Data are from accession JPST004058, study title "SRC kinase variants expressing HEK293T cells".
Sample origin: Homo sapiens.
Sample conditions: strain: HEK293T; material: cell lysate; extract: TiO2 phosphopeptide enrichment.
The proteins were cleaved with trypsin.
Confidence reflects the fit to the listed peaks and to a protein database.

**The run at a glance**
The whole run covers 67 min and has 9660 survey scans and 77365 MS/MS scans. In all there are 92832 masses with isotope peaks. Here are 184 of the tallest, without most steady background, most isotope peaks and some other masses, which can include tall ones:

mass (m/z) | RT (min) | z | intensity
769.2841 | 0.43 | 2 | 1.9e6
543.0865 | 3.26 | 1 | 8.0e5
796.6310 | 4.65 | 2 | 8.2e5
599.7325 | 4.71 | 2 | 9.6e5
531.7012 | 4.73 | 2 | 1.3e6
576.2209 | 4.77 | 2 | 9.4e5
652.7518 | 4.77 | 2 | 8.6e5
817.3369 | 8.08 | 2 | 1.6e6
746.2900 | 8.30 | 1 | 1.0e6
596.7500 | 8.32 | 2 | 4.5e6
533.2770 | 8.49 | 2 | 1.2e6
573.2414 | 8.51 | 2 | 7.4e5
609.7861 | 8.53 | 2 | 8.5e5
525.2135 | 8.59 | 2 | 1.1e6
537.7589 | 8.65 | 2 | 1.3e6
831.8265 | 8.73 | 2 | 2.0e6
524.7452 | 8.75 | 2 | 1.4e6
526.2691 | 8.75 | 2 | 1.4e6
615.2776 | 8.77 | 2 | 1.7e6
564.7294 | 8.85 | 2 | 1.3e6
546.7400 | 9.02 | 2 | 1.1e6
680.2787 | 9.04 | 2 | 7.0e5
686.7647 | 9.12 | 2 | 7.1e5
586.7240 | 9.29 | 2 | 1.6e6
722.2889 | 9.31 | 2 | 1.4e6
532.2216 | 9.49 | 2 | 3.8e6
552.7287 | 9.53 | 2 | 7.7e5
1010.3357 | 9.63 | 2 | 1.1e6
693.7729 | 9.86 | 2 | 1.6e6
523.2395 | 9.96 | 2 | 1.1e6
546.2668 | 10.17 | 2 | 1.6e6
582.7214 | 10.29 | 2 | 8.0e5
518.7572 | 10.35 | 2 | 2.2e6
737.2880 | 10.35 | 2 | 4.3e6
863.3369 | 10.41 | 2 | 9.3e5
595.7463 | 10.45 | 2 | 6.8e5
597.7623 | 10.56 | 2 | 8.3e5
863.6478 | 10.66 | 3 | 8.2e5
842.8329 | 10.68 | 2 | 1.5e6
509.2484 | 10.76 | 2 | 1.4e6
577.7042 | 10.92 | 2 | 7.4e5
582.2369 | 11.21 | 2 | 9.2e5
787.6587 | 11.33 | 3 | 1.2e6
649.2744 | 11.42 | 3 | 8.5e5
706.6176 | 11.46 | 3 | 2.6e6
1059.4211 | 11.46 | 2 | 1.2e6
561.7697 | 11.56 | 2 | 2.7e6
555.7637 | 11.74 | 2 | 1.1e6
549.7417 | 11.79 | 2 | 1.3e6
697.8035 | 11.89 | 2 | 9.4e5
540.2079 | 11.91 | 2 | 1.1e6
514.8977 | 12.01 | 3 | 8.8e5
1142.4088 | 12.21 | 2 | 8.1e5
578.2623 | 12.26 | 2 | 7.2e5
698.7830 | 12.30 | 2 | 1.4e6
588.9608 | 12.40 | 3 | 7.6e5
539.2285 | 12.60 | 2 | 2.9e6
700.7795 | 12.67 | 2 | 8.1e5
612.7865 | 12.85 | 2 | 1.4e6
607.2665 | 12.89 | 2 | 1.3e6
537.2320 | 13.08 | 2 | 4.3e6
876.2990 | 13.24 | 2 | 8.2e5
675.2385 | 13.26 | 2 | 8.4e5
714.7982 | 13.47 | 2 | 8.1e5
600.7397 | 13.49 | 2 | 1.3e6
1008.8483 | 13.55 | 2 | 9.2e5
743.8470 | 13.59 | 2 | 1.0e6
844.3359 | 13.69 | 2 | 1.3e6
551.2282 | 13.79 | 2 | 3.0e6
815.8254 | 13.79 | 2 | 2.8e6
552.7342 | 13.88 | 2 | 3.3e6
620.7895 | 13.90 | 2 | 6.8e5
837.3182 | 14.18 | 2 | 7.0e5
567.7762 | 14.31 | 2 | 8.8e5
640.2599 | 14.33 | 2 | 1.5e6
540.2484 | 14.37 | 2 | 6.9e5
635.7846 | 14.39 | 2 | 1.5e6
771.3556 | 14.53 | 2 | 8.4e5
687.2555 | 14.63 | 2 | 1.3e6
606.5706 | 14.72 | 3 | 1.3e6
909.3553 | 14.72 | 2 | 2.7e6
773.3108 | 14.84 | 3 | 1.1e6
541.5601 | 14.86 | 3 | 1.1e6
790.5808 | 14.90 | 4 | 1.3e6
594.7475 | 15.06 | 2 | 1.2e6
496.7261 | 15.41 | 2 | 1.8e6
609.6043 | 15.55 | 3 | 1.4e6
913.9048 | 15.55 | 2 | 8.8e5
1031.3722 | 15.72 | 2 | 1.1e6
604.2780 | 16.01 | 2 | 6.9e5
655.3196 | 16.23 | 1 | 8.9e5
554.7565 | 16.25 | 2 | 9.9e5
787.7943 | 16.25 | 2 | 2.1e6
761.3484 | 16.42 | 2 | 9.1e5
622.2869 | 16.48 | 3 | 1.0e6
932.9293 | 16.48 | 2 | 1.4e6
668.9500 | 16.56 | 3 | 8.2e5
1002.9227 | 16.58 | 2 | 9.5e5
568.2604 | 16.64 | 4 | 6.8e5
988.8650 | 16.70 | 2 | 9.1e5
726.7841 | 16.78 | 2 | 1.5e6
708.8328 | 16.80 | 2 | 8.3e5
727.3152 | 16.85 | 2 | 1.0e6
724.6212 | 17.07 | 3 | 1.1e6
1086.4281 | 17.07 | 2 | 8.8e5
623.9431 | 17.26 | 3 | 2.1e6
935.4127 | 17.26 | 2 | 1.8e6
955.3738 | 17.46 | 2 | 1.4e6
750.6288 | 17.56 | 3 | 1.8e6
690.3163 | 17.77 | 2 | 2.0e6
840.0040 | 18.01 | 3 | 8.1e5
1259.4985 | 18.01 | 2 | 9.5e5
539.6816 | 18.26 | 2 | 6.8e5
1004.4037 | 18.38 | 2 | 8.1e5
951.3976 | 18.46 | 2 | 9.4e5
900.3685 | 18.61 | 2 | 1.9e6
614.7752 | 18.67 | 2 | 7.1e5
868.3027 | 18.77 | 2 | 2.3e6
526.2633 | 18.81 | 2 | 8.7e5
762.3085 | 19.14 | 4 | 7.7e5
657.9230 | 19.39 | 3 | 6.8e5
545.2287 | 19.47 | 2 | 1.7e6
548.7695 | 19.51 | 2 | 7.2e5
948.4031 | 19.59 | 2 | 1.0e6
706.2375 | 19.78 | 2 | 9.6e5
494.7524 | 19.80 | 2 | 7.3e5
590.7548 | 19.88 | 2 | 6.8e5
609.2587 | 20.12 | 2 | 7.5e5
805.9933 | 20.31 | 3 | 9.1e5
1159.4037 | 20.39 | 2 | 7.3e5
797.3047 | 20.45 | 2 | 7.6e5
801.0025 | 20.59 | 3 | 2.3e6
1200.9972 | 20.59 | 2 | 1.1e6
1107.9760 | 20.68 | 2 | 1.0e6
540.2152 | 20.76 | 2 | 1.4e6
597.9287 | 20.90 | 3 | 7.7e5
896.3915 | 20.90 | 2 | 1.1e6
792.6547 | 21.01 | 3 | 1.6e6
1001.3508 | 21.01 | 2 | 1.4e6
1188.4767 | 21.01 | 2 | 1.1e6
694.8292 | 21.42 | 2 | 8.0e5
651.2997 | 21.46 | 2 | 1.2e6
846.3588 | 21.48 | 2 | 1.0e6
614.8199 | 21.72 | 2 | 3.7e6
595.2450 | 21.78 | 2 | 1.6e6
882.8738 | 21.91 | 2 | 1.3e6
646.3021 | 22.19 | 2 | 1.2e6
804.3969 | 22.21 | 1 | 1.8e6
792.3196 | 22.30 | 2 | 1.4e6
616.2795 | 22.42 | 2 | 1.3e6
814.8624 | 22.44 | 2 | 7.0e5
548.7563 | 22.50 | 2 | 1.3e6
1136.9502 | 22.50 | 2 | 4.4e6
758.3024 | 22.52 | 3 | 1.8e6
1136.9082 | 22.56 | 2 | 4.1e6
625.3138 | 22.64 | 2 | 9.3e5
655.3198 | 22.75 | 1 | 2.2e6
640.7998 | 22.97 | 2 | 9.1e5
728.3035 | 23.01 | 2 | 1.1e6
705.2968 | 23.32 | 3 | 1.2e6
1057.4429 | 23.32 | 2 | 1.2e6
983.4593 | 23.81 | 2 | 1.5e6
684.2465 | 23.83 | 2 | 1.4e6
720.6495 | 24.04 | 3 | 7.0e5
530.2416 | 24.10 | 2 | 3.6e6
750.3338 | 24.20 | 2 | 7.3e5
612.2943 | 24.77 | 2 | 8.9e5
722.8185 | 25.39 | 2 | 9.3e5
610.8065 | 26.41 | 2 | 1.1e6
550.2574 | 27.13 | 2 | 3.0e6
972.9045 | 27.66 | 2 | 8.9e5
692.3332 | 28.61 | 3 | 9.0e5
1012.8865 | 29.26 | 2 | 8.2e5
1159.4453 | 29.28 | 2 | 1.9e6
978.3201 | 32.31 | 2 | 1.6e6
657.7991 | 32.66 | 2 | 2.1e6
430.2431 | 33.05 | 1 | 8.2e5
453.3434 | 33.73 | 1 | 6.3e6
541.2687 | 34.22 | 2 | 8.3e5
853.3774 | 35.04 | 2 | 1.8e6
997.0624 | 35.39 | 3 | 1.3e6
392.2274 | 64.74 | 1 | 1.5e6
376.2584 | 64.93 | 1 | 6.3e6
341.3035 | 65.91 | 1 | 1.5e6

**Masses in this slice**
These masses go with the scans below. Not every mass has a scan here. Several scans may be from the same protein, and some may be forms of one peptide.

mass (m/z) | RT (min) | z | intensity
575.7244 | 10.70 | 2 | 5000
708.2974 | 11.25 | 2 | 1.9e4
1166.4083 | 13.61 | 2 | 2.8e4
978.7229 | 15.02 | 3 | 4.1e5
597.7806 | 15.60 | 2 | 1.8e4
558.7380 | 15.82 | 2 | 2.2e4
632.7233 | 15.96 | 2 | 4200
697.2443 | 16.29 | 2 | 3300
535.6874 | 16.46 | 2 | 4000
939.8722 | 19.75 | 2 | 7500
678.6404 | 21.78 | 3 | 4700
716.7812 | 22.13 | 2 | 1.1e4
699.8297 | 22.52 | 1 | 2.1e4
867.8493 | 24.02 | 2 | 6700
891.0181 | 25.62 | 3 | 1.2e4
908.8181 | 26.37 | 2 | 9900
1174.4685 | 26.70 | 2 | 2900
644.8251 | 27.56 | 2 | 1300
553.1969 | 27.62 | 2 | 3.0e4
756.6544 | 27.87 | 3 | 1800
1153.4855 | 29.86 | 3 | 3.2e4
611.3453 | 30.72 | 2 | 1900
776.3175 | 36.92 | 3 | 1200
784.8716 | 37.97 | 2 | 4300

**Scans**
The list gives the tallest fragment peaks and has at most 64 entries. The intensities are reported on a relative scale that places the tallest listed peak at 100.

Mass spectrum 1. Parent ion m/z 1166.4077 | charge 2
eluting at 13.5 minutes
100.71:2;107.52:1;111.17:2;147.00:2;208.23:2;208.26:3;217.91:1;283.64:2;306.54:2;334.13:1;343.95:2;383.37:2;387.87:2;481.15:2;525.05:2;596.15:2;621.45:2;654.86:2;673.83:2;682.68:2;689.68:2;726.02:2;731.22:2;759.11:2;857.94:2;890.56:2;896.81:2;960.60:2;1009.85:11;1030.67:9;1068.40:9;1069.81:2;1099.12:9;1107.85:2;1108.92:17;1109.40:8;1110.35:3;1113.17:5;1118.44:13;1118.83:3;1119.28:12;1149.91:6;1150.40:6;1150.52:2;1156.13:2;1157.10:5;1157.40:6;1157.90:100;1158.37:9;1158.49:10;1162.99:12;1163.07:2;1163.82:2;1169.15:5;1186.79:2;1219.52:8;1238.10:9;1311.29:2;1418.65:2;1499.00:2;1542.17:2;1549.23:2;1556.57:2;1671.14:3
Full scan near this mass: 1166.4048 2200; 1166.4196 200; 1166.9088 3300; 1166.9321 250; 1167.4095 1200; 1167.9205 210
Assignment: unassigned

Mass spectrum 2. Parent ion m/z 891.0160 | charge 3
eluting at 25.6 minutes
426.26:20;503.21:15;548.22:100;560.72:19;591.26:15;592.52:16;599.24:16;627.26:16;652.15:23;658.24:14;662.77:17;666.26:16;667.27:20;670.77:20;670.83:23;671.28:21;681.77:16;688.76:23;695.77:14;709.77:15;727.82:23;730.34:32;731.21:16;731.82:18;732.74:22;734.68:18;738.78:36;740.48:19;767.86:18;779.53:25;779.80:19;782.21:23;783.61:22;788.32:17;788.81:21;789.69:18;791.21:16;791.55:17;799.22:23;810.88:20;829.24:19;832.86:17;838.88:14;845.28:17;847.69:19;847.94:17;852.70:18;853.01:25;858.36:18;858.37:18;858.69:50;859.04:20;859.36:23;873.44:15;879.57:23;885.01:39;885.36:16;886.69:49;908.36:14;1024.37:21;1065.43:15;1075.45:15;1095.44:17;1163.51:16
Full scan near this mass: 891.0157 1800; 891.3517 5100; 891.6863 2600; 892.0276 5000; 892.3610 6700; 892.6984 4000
Assignment: S[+79.9663]RSLSNS[+79.9663]NPDISGTPTS[+79.9663]PDDEVR (prob. 0.15) or SRSLS[+79.9663]NS[+79.9663]NPDISGTPTS[+79.9663]PDDEVR (prob. 0.10) or S[+79.9663]RSLS[+79.9663]NSNPDISGTPTS[+79.9663]PDDEVR (prob. 0.10) or S[+79.9663]RS[+79.9663]LSNSNPDISGTPTS[+79.9663]PDDEVR (prob. 0.10)
Peak annotations for the first candidate: b9-H3PO4++ 503.21, y9++ 548.22, y11++ 627.26, b11++ 666.26, y12++ 670.77, y12++ M+1 671.28, b12++ 709.77, y6 730.34, b14-H2O++ 779.80, b14++ 788.81, p-H3PO4+++ 858.36, p-H3PO4+++ M+1 858.69, p-H2O+++ 885.01, b8-H3PO4 908.36, y9 1095.44

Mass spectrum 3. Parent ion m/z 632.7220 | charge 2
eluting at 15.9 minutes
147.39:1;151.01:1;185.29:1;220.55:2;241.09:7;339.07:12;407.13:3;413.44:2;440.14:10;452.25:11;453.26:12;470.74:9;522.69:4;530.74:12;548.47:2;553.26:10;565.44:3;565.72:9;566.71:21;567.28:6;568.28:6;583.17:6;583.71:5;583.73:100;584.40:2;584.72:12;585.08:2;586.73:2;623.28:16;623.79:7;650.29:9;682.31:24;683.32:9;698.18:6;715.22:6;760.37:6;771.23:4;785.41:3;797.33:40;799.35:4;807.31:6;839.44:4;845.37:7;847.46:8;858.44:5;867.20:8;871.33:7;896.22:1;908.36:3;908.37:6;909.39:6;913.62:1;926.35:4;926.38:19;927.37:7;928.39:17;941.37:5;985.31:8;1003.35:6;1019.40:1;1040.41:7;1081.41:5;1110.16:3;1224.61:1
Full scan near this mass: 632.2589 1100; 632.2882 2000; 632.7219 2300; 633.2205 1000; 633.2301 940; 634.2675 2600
Assignment: S[+79.9663]GNEDDDASFK (prob. 0.99)
Peak annotations: b3-H3PO4 241.09, b3 339.07, y4 452.25, y5 567.28, p-H3PO4++ 583.73, y6 682.31, b7-H3PO4 715.22, y7 797.33, b8-NH3 867.20, y8-H2O 908.36, y8 926.38, y9 1040.41

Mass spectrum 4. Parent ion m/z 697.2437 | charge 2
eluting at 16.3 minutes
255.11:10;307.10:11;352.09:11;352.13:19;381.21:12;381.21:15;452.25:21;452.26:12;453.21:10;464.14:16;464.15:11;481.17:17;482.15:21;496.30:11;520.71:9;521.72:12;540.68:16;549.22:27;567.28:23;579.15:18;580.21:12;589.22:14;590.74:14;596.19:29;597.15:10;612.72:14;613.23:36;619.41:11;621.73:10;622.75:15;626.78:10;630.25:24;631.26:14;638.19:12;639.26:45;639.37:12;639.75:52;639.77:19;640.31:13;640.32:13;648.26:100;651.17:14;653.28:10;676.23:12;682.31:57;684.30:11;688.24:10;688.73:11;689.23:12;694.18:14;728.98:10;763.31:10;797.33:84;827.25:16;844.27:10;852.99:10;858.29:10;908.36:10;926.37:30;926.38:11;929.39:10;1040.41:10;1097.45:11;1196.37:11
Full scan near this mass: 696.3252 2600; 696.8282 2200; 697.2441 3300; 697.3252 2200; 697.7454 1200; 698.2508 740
Against scan 3, this peptide measures about 129.04 Da heavier. Recurring here: scan 3's y4, y5, y6, y7, y8 and y9.
Assignment: ES[+79.9663]GNEDDDASFK (prob. 0.99)
Peak annotations: y3 381.21, y4 452.25, y9++ 520.71, y10++ 549.22, y5 567.28, b5-H2O 579.15, b5 597.15, p-H3PO4++ 648.26, y6 682.31, p-H2O++ 688.24, p-NH3++ 688.73, p-NH3++ M+1 689.23, b6-H2O 694.18, y7 797.33, b8-H3PO4 844.27, y8-H2O 908.36, y8 926.37, y9 1040.41, y10 1097.45

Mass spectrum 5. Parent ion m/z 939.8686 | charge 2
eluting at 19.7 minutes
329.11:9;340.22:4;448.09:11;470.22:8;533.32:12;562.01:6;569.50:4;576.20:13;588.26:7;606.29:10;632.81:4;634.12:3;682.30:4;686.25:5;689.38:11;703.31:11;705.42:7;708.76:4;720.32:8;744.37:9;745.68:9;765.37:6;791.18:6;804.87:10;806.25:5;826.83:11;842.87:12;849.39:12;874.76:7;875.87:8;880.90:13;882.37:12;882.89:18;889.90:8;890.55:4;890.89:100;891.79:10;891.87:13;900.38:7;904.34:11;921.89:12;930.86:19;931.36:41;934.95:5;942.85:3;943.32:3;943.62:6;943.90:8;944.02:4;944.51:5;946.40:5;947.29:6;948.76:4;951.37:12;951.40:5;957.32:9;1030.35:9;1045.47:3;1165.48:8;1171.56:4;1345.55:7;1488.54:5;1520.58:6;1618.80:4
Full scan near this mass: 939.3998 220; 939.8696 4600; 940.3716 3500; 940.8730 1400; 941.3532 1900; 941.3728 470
Assignment: KQS[+79.9663]FDDNDSEELEDK (prob. 0.85)
Peak annotations: b5 686.25, b6-H3PO4 703.31, y14-H3PO4++ 826.83, y7 849.39, p-H3PO4++ 890.89, p-H2O++ 930.86, p-NH3++ 931.36, y8-H2O 946.40, b8 1030.35, b12 1488.54

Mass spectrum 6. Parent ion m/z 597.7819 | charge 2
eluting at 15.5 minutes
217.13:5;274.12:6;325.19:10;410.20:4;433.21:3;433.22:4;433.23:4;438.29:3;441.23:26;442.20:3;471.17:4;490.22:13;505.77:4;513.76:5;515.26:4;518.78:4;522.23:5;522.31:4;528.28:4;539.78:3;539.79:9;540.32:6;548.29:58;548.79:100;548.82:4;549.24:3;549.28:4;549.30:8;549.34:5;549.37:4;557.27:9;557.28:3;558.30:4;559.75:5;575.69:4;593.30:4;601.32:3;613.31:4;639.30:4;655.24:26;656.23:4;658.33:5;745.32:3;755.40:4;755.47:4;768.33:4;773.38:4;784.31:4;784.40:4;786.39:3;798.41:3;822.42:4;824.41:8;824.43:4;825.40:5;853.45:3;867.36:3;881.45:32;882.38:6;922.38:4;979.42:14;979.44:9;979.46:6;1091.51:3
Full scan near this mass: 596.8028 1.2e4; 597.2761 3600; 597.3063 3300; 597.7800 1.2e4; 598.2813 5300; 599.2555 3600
Assignment: SKPNLPSES[+79.9663]R (prob. 0.75) or SKPNLPS[+79.9663]ESR (prob. 0.25)
Peak annotations for the first candidate: int. PNL 325.19, b4-NH3 410.20, y8-H3PO4++ 441.23, y8++ 490.22, b5 540.32, p-H3PO4++ 548.79, y5-H3PO4 557.27, y5 655.24, y6 768.33, y7-H3PO4 784.40, b8 853.45, y8-H3PO4 881.45, y7 882.38, y8 979.42

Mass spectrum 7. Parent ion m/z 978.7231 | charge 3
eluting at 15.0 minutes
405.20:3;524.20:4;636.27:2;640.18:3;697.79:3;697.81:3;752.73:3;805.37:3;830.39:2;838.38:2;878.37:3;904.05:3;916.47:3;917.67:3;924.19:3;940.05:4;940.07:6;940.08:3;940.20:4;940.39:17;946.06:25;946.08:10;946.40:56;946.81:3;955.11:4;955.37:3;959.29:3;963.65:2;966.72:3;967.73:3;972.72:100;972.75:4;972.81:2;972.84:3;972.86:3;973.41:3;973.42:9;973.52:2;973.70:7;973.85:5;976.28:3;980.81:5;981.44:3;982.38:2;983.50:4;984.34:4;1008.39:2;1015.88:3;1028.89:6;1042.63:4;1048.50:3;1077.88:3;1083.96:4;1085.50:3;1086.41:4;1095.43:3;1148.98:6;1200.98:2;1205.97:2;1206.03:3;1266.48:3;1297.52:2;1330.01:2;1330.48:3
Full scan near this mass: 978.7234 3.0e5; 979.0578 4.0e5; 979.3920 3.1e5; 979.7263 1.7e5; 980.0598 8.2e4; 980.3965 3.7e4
Assignment: no reliable match

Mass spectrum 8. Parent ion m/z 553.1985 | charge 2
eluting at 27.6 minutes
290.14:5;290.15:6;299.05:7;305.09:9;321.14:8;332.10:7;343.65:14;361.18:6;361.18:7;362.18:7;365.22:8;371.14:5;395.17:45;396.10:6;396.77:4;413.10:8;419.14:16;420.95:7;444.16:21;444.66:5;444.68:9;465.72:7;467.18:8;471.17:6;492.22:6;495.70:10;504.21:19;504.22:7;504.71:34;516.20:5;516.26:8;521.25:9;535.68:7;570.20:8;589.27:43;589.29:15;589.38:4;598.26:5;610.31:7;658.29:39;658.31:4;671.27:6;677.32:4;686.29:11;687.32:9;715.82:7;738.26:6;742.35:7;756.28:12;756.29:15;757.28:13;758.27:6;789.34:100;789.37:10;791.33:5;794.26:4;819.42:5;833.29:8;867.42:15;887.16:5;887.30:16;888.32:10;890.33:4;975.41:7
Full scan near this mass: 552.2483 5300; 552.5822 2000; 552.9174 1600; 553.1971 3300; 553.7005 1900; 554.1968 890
Assignment: SMMS[+79.9663]PMADR (prob. 0.99)
Peak annotations: y2 290.14, int. MS[+79.9663] 299.05, b3-H2O 332.10, y3 361.18, y7-H3PO4++ 395.17, int. MS[+79.9663]P 396.10, b4-H3PO4 419.14, y7++ 444.16, y4 492.22, p-H3PO4++ 504.21, b5-H3PO4 516.20, y5 589.27, y6-H3PO4 658.29, y6-H2O 738.26, y6 756.28, y7-H3PO4 789.34, b8-H3PO4 833.29, y7 887.30

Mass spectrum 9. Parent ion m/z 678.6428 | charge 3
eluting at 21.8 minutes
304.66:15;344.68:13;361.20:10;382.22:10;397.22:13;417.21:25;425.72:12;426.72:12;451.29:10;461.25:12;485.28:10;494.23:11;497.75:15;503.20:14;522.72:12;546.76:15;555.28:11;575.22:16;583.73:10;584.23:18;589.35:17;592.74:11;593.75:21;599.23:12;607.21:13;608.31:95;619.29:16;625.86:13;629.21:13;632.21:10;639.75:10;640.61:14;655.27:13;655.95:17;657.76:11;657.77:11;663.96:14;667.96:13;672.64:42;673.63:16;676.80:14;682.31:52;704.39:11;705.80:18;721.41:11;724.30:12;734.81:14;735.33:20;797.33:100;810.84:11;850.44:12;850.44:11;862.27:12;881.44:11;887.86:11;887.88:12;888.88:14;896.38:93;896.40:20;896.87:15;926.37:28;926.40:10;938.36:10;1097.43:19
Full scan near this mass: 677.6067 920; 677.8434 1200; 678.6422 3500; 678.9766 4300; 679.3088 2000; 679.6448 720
Against scan 4, the neutral mass is about 640.43 Da heavier. Shared peaks include that scan's y6, y7, y8 and y10.
Assignment: NKPGPNIESGNEDDDASFK (prob. 0.99)
Peak annotations: b6++ 304.66, b7++ 361.20, b4 397.22, b8-NH3++ 417.21, b8++ 425.72, b10++ 497.75, y11-H2O++ 583.73, y11-NH3++ 584.23, y11++ 592.74, b6 608.31, b12++ 619.29, p-H2O+++ 672.64, b13++ 676.80, y6 682.31, b7 721.41, y7 797.33, y15-NH3++ 810.84, b8 850.44, y17-NH3++ 887.88, y17++ 896.38, y8 926.37, y10 1097.43

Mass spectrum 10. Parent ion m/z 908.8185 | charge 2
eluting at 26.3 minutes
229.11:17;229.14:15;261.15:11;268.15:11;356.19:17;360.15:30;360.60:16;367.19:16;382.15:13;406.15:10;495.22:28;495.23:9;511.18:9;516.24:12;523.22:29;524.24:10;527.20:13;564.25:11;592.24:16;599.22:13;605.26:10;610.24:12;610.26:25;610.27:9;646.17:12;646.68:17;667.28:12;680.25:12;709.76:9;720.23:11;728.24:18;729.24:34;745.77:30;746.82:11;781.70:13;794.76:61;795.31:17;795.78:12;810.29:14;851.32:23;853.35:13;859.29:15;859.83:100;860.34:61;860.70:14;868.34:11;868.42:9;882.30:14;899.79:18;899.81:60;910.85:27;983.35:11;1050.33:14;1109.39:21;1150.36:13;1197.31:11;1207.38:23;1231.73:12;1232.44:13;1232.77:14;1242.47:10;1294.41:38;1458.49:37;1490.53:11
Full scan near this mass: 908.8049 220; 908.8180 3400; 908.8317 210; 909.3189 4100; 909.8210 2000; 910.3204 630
Assignment: VEMYSGS[+79.9663]DDDDDFNK (prob. 0.99)
Peak annotations: b2 229.11, b3 360.15, int. EMYS 511.18, b4 523.22, b5-H2O 592.24, b5 610.26, b6 667.28, y12-H3PO4++ 680.25, y12-H2O++ 720.23, y12++ 729.24, y13-H3PO4++ 745.77, y13++ 794.76, y14-H3PO4++ 810.29, b8-H3PO4 851.32, y14++ 859.29, p-H3PO4++ 859.83, y7 868.34, p-H2O++ 899.81, y8 983.35, y10-H3PO4 1109.39, y9 1150.36, y10 1207.38, y11 1294.41, b13-H3PO4 1458.49, y13-H3PO4 1490.53

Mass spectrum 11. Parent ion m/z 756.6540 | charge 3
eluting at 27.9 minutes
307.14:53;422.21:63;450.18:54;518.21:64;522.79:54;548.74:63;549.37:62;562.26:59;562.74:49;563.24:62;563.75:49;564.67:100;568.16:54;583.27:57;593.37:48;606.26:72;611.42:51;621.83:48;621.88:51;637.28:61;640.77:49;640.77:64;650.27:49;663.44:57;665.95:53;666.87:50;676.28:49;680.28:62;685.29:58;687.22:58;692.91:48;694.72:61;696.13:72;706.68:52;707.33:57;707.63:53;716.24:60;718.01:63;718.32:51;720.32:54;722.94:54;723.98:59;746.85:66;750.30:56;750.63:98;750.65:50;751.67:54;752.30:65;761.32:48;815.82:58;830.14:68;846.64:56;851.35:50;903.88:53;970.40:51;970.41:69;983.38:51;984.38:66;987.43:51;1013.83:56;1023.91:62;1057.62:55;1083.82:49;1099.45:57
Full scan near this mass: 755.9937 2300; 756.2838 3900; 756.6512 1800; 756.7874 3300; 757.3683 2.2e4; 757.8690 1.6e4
Assignment: KSSSGPVWS[+79.9663]GASSAC[+57.0215]TS[+79.9663]PAVGK (prob. 0.20) or KSSS[+79.9663]GPVWSGASSAC[+57.0215]TS[+79.9663]PAVGK (prob. 0.15) or KS[+79.9663]SSGPVWSGASSAC[+57.0215]TS[+79.9663]PAVGK (prob. 0.10) or KSS[+79.9663]SGPVWSGASSAC[+57.0215]TS[+79.9663]PAVGK (prob. 0.10)
Peak annotations for the first candidate: y8++ 450.18, b10-H2O++ 518.21, b11++ 562.74, b11++ M+1 563.24, b12++ 606.26, b13-H2O++ 640.77, b14-H2O++ 676.28, b14++ 685.29, p-H2O+++ 750.65, b16++ 815.82, y9 970.41, b19++ 983.38, b20-H2O++ 1023.91

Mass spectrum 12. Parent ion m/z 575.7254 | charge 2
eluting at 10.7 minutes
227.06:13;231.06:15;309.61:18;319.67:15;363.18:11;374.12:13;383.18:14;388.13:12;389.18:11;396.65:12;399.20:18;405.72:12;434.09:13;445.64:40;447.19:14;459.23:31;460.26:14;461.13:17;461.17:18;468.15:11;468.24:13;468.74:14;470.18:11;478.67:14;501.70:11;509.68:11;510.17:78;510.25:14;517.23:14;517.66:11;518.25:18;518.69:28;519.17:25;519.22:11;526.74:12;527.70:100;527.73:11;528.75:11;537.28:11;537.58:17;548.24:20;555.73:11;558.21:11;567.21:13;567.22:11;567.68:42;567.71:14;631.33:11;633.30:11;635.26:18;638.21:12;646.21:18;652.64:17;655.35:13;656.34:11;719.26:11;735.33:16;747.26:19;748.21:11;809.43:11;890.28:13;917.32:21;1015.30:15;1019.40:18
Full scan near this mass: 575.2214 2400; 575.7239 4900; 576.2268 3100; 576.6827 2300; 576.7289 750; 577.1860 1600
Assignment: MSVNS[+79.9663]GSSSSK (prob. 0.20) or MSVNSGS[+79.9663]SSSK (prob. 0.20) or MSVNSGSSSS[+79.9663]K (prob. 0.20) or MSVNSGSSS[+79.9663]SK (prob. 0.15)
Peak annotations for the first candidate: y10-NH3++ 501.70, p-H3PO4++ 526.74, p-NH3++ 567.21, p-NH3++ M+1 567.71, b6-H2O 638.21, y7 719.26, y8-H3PO4 735.33, b9 917.32, y10 1019.40

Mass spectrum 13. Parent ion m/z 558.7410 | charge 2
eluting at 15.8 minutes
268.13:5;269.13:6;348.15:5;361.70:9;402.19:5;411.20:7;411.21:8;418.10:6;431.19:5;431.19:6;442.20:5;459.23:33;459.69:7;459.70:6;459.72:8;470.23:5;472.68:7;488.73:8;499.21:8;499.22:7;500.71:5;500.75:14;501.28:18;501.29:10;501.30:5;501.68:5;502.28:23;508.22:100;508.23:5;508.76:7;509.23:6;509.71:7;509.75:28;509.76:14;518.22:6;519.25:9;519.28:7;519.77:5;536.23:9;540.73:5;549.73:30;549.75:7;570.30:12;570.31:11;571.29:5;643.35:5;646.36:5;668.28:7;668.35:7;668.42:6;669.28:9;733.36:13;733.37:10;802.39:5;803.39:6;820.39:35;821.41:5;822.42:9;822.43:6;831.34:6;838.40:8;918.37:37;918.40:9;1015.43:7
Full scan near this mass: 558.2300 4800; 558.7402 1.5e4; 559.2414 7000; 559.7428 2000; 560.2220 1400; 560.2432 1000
Assignment: TPSYS[+79.9663]PTQR (prob. 0.99)
Peak annotations: b3-H2O 268.13, int. SYS[+79.9663] 418.10, b4-H2O 431.19, y8-H3PO4++ 459.23, y7++ 459.69, y8-H2O++ 499.21, y4 501.28, y8++ 508.22, p-H3PO4++ 509.75, b5-H3PO4 518.22, p-H2O++ 549.73, y5-H3PO4 570.30, y5 668.28, y6-H3PO4 733.36, y7-H3PO4 820.39, y6 831.34, y7 918.37, y8 1015.43

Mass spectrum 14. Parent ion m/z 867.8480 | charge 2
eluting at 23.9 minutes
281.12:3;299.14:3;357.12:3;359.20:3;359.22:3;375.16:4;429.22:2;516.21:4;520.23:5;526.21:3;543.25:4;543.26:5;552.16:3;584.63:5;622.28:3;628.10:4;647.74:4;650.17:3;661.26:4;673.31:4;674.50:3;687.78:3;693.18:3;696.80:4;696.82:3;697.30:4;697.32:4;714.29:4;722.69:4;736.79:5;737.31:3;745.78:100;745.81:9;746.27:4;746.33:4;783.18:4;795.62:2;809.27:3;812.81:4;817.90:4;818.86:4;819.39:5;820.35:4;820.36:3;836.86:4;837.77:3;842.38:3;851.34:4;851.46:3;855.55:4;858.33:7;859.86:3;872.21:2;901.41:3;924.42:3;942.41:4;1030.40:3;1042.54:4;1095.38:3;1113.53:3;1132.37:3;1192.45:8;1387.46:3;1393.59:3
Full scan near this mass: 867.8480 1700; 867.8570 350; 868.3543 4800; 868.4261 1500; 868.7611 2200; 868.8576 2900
Assignment: LMPSNPDSGM[+15.9949]YS[+79.9663]PSR (prob. 0.90) or LMPSNPDSGM[+15.9949]YSPS[+79.9663]R (prob. 0.05)
Peak annotations for the first candidate: int. PSN-H2O 281.12, int. PSN 299.14, y3 359.20, b4 429.22, y4 526.21, b5 543.26, y13-H3PO4++ 696.80, y13-H3PO4++ M+1 697.30, y13-H2O++ 736.79, y13++ 745.78, p-H3PO4++ 818.86, b8 842.38, y9 1095.38, y10 1192.45

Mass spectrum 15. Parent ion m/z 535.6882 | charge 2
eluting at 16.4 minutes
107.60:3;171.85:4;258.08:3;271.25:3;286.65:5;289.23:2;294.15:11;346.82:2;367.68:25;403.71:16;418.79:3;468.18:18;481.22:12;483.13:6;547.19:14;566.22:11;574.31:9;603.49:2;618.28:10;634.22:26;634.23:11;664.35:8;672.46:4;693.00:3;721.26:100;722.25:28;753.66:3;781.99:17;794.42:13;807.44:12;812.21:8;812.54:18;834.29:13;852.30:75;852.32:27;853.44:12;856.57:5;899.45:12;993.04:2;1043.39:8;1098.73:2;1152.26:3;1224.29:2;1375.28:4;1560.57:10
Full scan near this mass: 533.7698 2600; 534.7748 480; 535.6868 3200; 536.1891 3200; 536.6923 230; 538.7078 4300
Assignment: SMMSSY[+79.9663]ER (prob. 0.99)
Peak annotations: y3 547.19, y4 634.23, y5 721.26, y6-H2O 834.29, y6 852.30

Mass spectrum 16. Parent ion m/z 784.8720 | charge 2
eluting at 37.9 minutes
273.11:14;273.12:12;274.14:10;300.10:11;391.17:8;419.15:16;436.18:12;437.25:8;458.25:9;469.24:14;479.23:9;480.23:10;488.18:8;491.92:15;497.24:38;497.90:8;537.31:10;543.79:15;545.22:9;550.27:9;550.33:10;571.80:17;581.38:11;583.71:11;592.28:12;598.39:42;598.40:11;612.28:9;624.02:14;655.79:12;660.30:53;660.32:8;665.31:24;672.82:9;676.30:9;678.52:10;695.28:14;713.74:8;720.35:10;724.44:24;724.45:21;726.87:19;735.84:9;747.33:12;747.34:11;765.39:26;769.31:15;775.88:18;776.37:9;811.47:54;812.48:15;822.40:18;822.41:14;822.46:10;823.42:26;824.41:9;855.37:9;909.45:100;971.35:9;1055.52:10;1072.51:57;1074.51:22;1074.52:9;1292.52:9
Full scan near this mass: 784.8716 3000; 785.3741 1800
Assignment: [-17.0265]-QISGQYSGS[+79.9663]PQLLK (prob. 0.90)
Peak annotations: int. SGQY 436.18, b5-H2O 479.23, b5 497.24, y10-NH3++ 592.28, y5 598.39, b6 660.30, y12++ 672.82, y13-H2O++ 720.35, y7-H3PO4 724.44, b7 747.33, y6 765.39, p-H2O++ 775.88, p-NH3++ 776.37, y8-H3PO4 811.47, y7 822.41, y8 909.45, b9 971.35, y9 1072.51, b12-NH3 1292.52

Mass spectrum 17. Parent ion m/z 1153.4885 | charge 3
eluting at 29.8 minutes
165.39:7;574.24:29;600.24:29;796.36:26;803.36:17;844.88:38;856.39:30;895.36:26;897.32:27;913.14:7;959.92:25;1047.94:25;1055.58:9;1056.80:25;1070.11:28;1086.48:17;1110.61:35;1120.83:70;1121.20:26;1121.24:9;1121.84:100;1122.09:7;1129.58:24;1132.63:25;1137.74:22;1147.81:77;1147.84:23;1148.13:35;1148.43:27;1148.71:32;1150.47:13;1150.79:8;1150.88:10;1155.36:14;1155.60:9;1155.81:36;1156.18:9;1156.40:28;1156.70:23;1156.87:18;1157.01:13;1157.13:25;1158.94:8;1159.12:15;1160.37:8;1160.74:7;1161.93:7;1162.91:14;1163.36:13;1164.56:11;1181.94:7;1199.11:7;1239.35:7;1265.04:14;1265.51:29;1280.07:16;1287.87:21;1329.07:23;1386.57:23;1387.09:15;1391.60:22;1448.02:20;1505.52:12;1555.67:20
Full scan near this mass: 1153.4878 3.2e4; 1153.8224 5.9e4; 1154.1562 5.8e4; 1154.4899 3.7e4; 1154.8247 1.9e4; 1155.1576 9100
Assignment: DELTDLDQSNVTEET[+79.9663]PEGEEHHPVADTENK (prob. 0.25) or DELTDLDQS[+79.9663]NVTEETPEGEEHHPVADTENK (prob. 0.20) or DELTDLDQSNVT[+79.9663]EETPEGEEHHPVADTENK (prob. 0.10)
Peak annotations for the first candidate: b5 574.24, y14++ 796.36, y15++ 844.88, p-H3PO4+++ 1120.83, p-NH3+++ 1147.81, y22++ 1265.04, y23-H3PO4++ 1280.07, y23++ 1329.07, y24++ 1386.57, b24++ 1391.60

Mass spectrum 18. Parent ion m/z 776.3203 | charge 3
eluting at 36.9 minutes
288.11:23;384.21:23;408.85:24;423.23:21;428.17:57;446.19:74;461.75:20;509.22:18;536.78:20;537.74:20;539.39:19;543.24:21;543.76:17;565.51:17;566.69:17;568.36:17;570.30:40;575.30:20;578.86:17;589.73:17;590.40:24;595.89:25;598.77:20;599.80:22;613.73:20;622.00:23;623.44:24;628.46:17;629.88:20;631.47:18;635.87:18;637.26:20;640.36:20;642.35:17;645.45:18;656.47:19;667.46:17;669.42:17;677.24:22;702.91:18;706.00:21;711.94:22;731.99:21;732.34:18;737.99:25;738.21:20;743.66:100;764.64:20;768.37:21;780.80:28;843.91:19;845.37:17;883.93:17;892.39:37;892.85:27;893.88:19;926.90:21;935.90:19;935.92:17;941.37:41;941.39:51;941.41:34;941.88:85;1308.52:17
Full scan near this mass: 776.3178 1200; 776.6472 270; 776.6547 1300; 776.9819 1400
Assignment: GTEASPPQNNS[+79.9663]GSSS[+79.9663]PVFTFR (prob. 0.25) or GTEASPPQNNSGSS[+79.9663]S[+79.9663]PVFTFR (prob. 0.25) or GTEASPPQNNSGS[+79.9663]SS[+79.9663]PVFTFR (prob. 0.25) or GTEASPPQNNS[+79.9663]GSS[+79.9663]SPVFTFR (prob. 0.05)
Peak annotations for the first candidate: b3 288.11, y3 423.23, b5-H2O 428.17, b5 446.19, y8-H3PO4++ 461.75, b6 543.24, y4 570.30, p-H3PO4+++ 743.66, b8 768.37, y16-H3PO4++ 892.39, y15++ 892.85, y17-H3PO4++ 935.92, y16++ 941.39, y16++ M+1 941.88

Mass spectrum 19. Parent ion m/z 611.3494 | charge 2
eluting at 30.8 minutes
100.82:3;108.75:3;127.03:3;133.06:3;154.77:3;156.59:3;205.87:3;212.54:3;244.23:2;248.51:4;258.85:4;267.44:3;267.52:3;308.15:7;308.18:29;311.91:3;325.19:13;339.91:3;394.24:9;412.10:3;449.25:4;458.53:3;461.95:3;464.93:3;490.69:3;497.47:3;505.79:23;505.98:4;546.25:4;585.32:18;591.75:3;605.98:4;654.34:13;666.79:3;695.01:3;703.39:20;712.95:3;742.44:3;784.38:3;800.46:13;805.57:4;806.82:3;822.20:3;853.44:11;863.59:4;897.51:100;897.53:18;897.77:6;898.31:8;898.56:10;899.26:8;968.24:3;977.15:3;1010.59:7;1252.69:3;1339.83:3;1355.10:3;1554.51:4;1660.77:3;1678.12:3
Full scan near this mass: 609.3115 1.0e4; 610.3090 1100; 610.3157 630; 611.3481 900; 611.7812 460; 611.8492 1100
Assignment: NPLPPSVGVVDK (prob. 0.90)
Peak annotations: b3 325.19, y9++ 449.25, y10++ 505.79, y7 703.39, y8 800.46, y9 897.51, y10 1010.59

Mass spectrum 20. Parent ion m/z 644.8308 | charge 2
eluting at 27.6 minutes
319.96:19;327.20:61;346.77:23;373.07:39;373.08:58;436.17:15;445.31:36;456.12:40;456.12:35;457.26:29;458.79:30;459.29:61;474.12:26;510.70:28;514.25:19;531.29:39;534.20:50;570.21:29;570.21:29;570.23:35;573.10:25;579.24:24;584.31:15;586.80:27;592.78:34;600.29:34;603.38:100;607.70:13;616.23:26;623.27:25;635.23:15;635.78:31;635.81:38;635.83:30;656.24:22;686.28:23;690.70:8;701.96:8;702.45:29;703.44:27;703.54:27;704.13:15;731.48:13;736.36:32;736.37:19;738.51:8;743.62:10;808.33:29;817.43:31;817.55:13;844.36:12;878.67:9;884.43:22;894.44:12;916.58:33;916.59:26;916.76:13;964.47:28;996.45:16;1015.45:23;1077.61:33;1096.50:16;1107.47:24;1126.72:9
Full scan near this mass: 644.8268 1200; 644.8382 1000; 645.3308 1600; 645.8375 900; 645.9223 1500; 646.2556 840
Assignment: Y[+79.9663]ETLVGTIGKK (prob. 0.99)
Peak annotations: b2 373.08, y4 445.31, b3-H2O 456.12, y9++ 458.79, b3 474.12, y6 603.38, p-H2O++ 635.83, b5 686.28, y7 702.45, b7 844.36, y9 916.58, b9-H2O 996.45

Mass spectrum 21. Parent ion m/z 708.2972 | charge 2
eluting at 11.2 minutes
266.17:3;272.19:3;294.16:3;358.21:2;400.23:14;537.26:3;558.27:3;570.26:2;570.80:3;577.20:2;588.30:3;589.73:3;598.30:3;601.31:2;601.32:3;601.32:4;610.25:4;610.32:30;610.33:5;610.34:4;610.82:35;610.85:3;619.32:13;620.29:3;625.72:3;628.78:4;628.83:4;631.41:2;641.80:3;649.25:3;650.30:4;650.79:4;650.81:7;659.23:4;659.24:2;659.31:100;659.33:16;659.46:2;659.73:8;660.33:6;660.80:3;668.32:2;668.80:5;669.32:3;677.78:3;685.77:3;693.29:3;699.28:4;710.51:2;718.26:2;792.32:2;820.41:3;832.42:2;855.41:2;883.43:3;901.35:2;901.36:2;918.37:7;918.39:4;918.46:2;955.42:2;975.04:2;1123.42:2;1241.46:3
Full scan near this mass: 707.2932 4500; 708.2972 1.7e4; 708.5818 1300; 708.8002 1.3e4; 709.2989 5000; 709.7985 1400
Assignment: RHS[+79.9663]TSSLS[+79.9663]PQR (prob. 0.70) or RHS[+79.9663]TSS[+79.9663]LSPQR (prob. 0.15)
Peak annotations for the first candidate: a2 266.17, b2 294.16, y3 400.23, b5 649.25, p-H3PO4++ 659.31, p-H2O++ 699.28, b6-H2O 718.26, b8-H3PO4 918.39, y8 955.42, b10 1241.46

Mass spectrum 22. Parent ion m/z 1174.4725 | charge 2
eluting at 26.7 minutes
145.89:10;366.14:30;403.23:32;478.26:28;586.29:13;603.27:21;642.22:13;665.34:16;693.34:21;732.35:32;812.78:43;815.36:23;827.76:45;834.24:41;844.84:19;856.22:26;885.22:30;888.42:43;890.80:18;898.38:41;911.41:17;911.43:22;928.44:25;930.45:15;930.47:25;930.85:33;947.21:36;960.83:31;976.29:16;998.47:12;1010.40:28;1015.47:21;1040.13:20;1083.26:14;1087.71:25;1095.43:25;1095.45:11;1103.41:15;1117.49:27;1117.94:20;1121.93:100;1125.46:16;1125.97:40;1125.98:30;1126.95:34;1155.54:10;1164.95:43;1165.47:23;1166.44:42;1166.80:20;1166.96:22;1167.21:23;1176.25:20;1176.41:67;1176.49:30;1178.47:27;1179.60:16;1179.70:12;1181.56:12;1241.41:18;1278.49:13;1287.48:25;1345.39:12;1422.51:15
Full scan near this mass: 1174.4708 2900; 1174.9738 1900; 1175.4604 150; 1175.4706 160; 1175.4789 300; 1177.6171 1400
Assignment: SLSNSNPDISGT[+79.9663]PTS[+79.9663]PDDEVR (prob. 0.75) or SLSNSNPDISGT[+79.9663]PT[+79.9663]SPDDEVR (prob. 0.10)
Peak annotations for the first candidate: y3 403.23, b6 603.27, b8 815.36, b9-NH3 911.41, b9 928.44, b10 1015.47, y9 1095.43, y20-H2O++ 1121.93, b12-H3PO4 1155.54, p-H2O++ 1165.47, y10-H3PO4 1178.47

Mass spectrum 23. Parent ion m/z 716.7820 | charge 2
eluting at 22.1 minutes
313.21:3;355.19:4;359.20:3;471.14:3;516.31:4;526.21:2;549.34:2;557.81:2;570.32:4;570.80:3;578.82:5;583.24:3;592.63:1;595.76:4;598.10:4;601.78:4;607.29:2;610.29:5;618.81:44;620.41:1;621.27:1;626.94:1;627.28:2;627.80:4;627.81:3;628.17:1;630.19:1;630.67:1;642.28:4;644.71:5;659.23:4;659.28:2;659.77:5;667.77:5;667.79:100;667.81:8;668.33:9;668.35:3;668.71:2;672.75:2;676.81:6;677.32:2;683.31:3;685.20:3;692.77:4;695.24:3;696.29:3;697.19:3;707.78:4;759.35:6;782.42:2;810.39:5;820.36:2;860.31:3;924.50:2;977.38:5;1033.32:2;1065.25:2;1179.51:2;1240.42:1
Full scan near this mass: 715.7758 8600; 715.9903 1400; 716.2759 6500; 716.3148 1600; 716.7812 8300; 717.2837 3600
Assignment: RRS[+79.9663]FS[+79.9663]IS[+79.9663]PSR (prob. 0.50)
Peak annotations: b2 313.21, y3 359.20, y4 526.21, y5-H2O 621.27, b4 627.28, p-H3PO4++ 667.79, b5-H3PO4 696.29, p-H2O++ 707.78, b9-H2O 1240.42

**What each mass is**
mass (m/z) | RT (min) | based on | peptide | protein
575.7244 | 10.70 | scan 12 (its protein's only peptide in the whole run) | MSVNS[+79.9663]GSSSSK (only a guess) | STAG1, if the peptide is right (rests on one peptide)
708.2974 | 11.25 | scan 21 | RHS[+79.9663]TSSLS[+79.9663]PQR (site uncertain) | KMT2A
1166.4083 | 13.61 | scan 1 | unknown | -
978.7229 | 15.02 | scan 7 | unknown | -
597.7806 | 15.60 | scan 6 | SKPNLPSES[+79.9663]R (site uncertain) | SRSF4
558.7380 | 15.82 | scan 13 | TPSYS[+79.9663]PTQR | KMT2A
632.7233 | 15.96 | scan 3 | S[+79.9663]GNEDDDASFK | EIF5B
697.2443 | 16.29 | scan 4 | ES[+79.9663]GNEDDDASFK | EIF5B
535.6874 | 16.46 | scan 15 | SMMSSY[+79.9663]ER | SON
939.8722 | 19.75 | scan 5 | KQS[+79.9663]FDDNDSEELEDK | EIF5B
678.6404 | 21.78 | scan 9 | NKPGPNIESGNEDDDASFK | EIF5B
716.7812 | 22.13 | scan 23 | RRS[+79.9663]FS[+79.9663]IS[+79.9663]PSR (uncertain) | SON, if the peptide is right
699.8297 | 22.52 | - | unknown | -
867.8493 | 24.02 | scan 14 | LMPSNPDSGM[+15.9949]YS[+79.9663]PSR (site uncertain) | ARID1A
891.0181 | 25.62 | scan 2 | S[+79.9663]RSLSNS[+79.9663]NPDISGTPTS[+79.9663]PDDEVR (only a guess) | DOCK7, if the peptide is right
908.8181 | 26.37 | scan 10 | VEMYSGS[+79.9663]DDDDDFNK | EIF5B
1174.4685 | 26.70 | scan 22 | SLSNSNPDISGT[+79.9663]PTS[+79.9663]PDDEVR (site uncertain) | DOCK7
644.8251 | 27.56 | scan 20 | Y[+79.9663]ETLVGTIGKK | MPHOSPH6
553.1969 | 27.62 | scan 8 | SMMS[+79.9663]PMADR | SON
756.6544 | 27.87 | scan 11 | KSSSGPVWS[+79.9663]GASSAC[+57.0215]TS[+79.9663]PAVGK (only a guess) | GTSE1, if the peptide is right
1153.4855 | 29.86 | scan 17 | DELTDLDQSNVTEET[+79.9663]PEGEEHHPVADTENK (only a guess) | a variant or close relative of SERBP1, if the peptide is right
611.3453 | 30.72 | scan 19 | NPLPPSVGVVDK | SERBP1
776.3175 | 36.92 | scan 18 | GTEASPPQNNS[+79.9663]GSSS[+79.9663]PVFTFR (site uncertain) | CAMSAP3
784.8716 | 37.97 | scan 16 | [-17.0265]-QISGQYSGS[+79.9663]PQLLK | DOCK7

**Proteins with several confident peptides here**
- Scans 3, 4, 5, 9 and 10: 5 peptides of Eukaryotic translation initiation factor 5B (EIF5B, O60841). These scans cover residues 105-119, 131-145 and 206-224 of its 1220 residues.
- Scans 8 and 15: 2 peptides of Protein SON (SON, P18583). These scans cover residues 1008-1015 and 1073-1081 of its 2426 residues. Scan 23 may belong here too.
- Scans 13 and 21: 2 peptides of Histone-lysine N-methyltransferase 2A (KMT2A, Q03164). These scans cover residues 2147-2155 and 2194-2204 of its 3969 residues.
- Scans 16 and 22: 2 peptides of Dedicator of cytokinesis protein 7 (DOCK7, Q96N67). These scans cover residues 22-35 and 896-916 of its 2140 residues. Scan 2 may belong here too.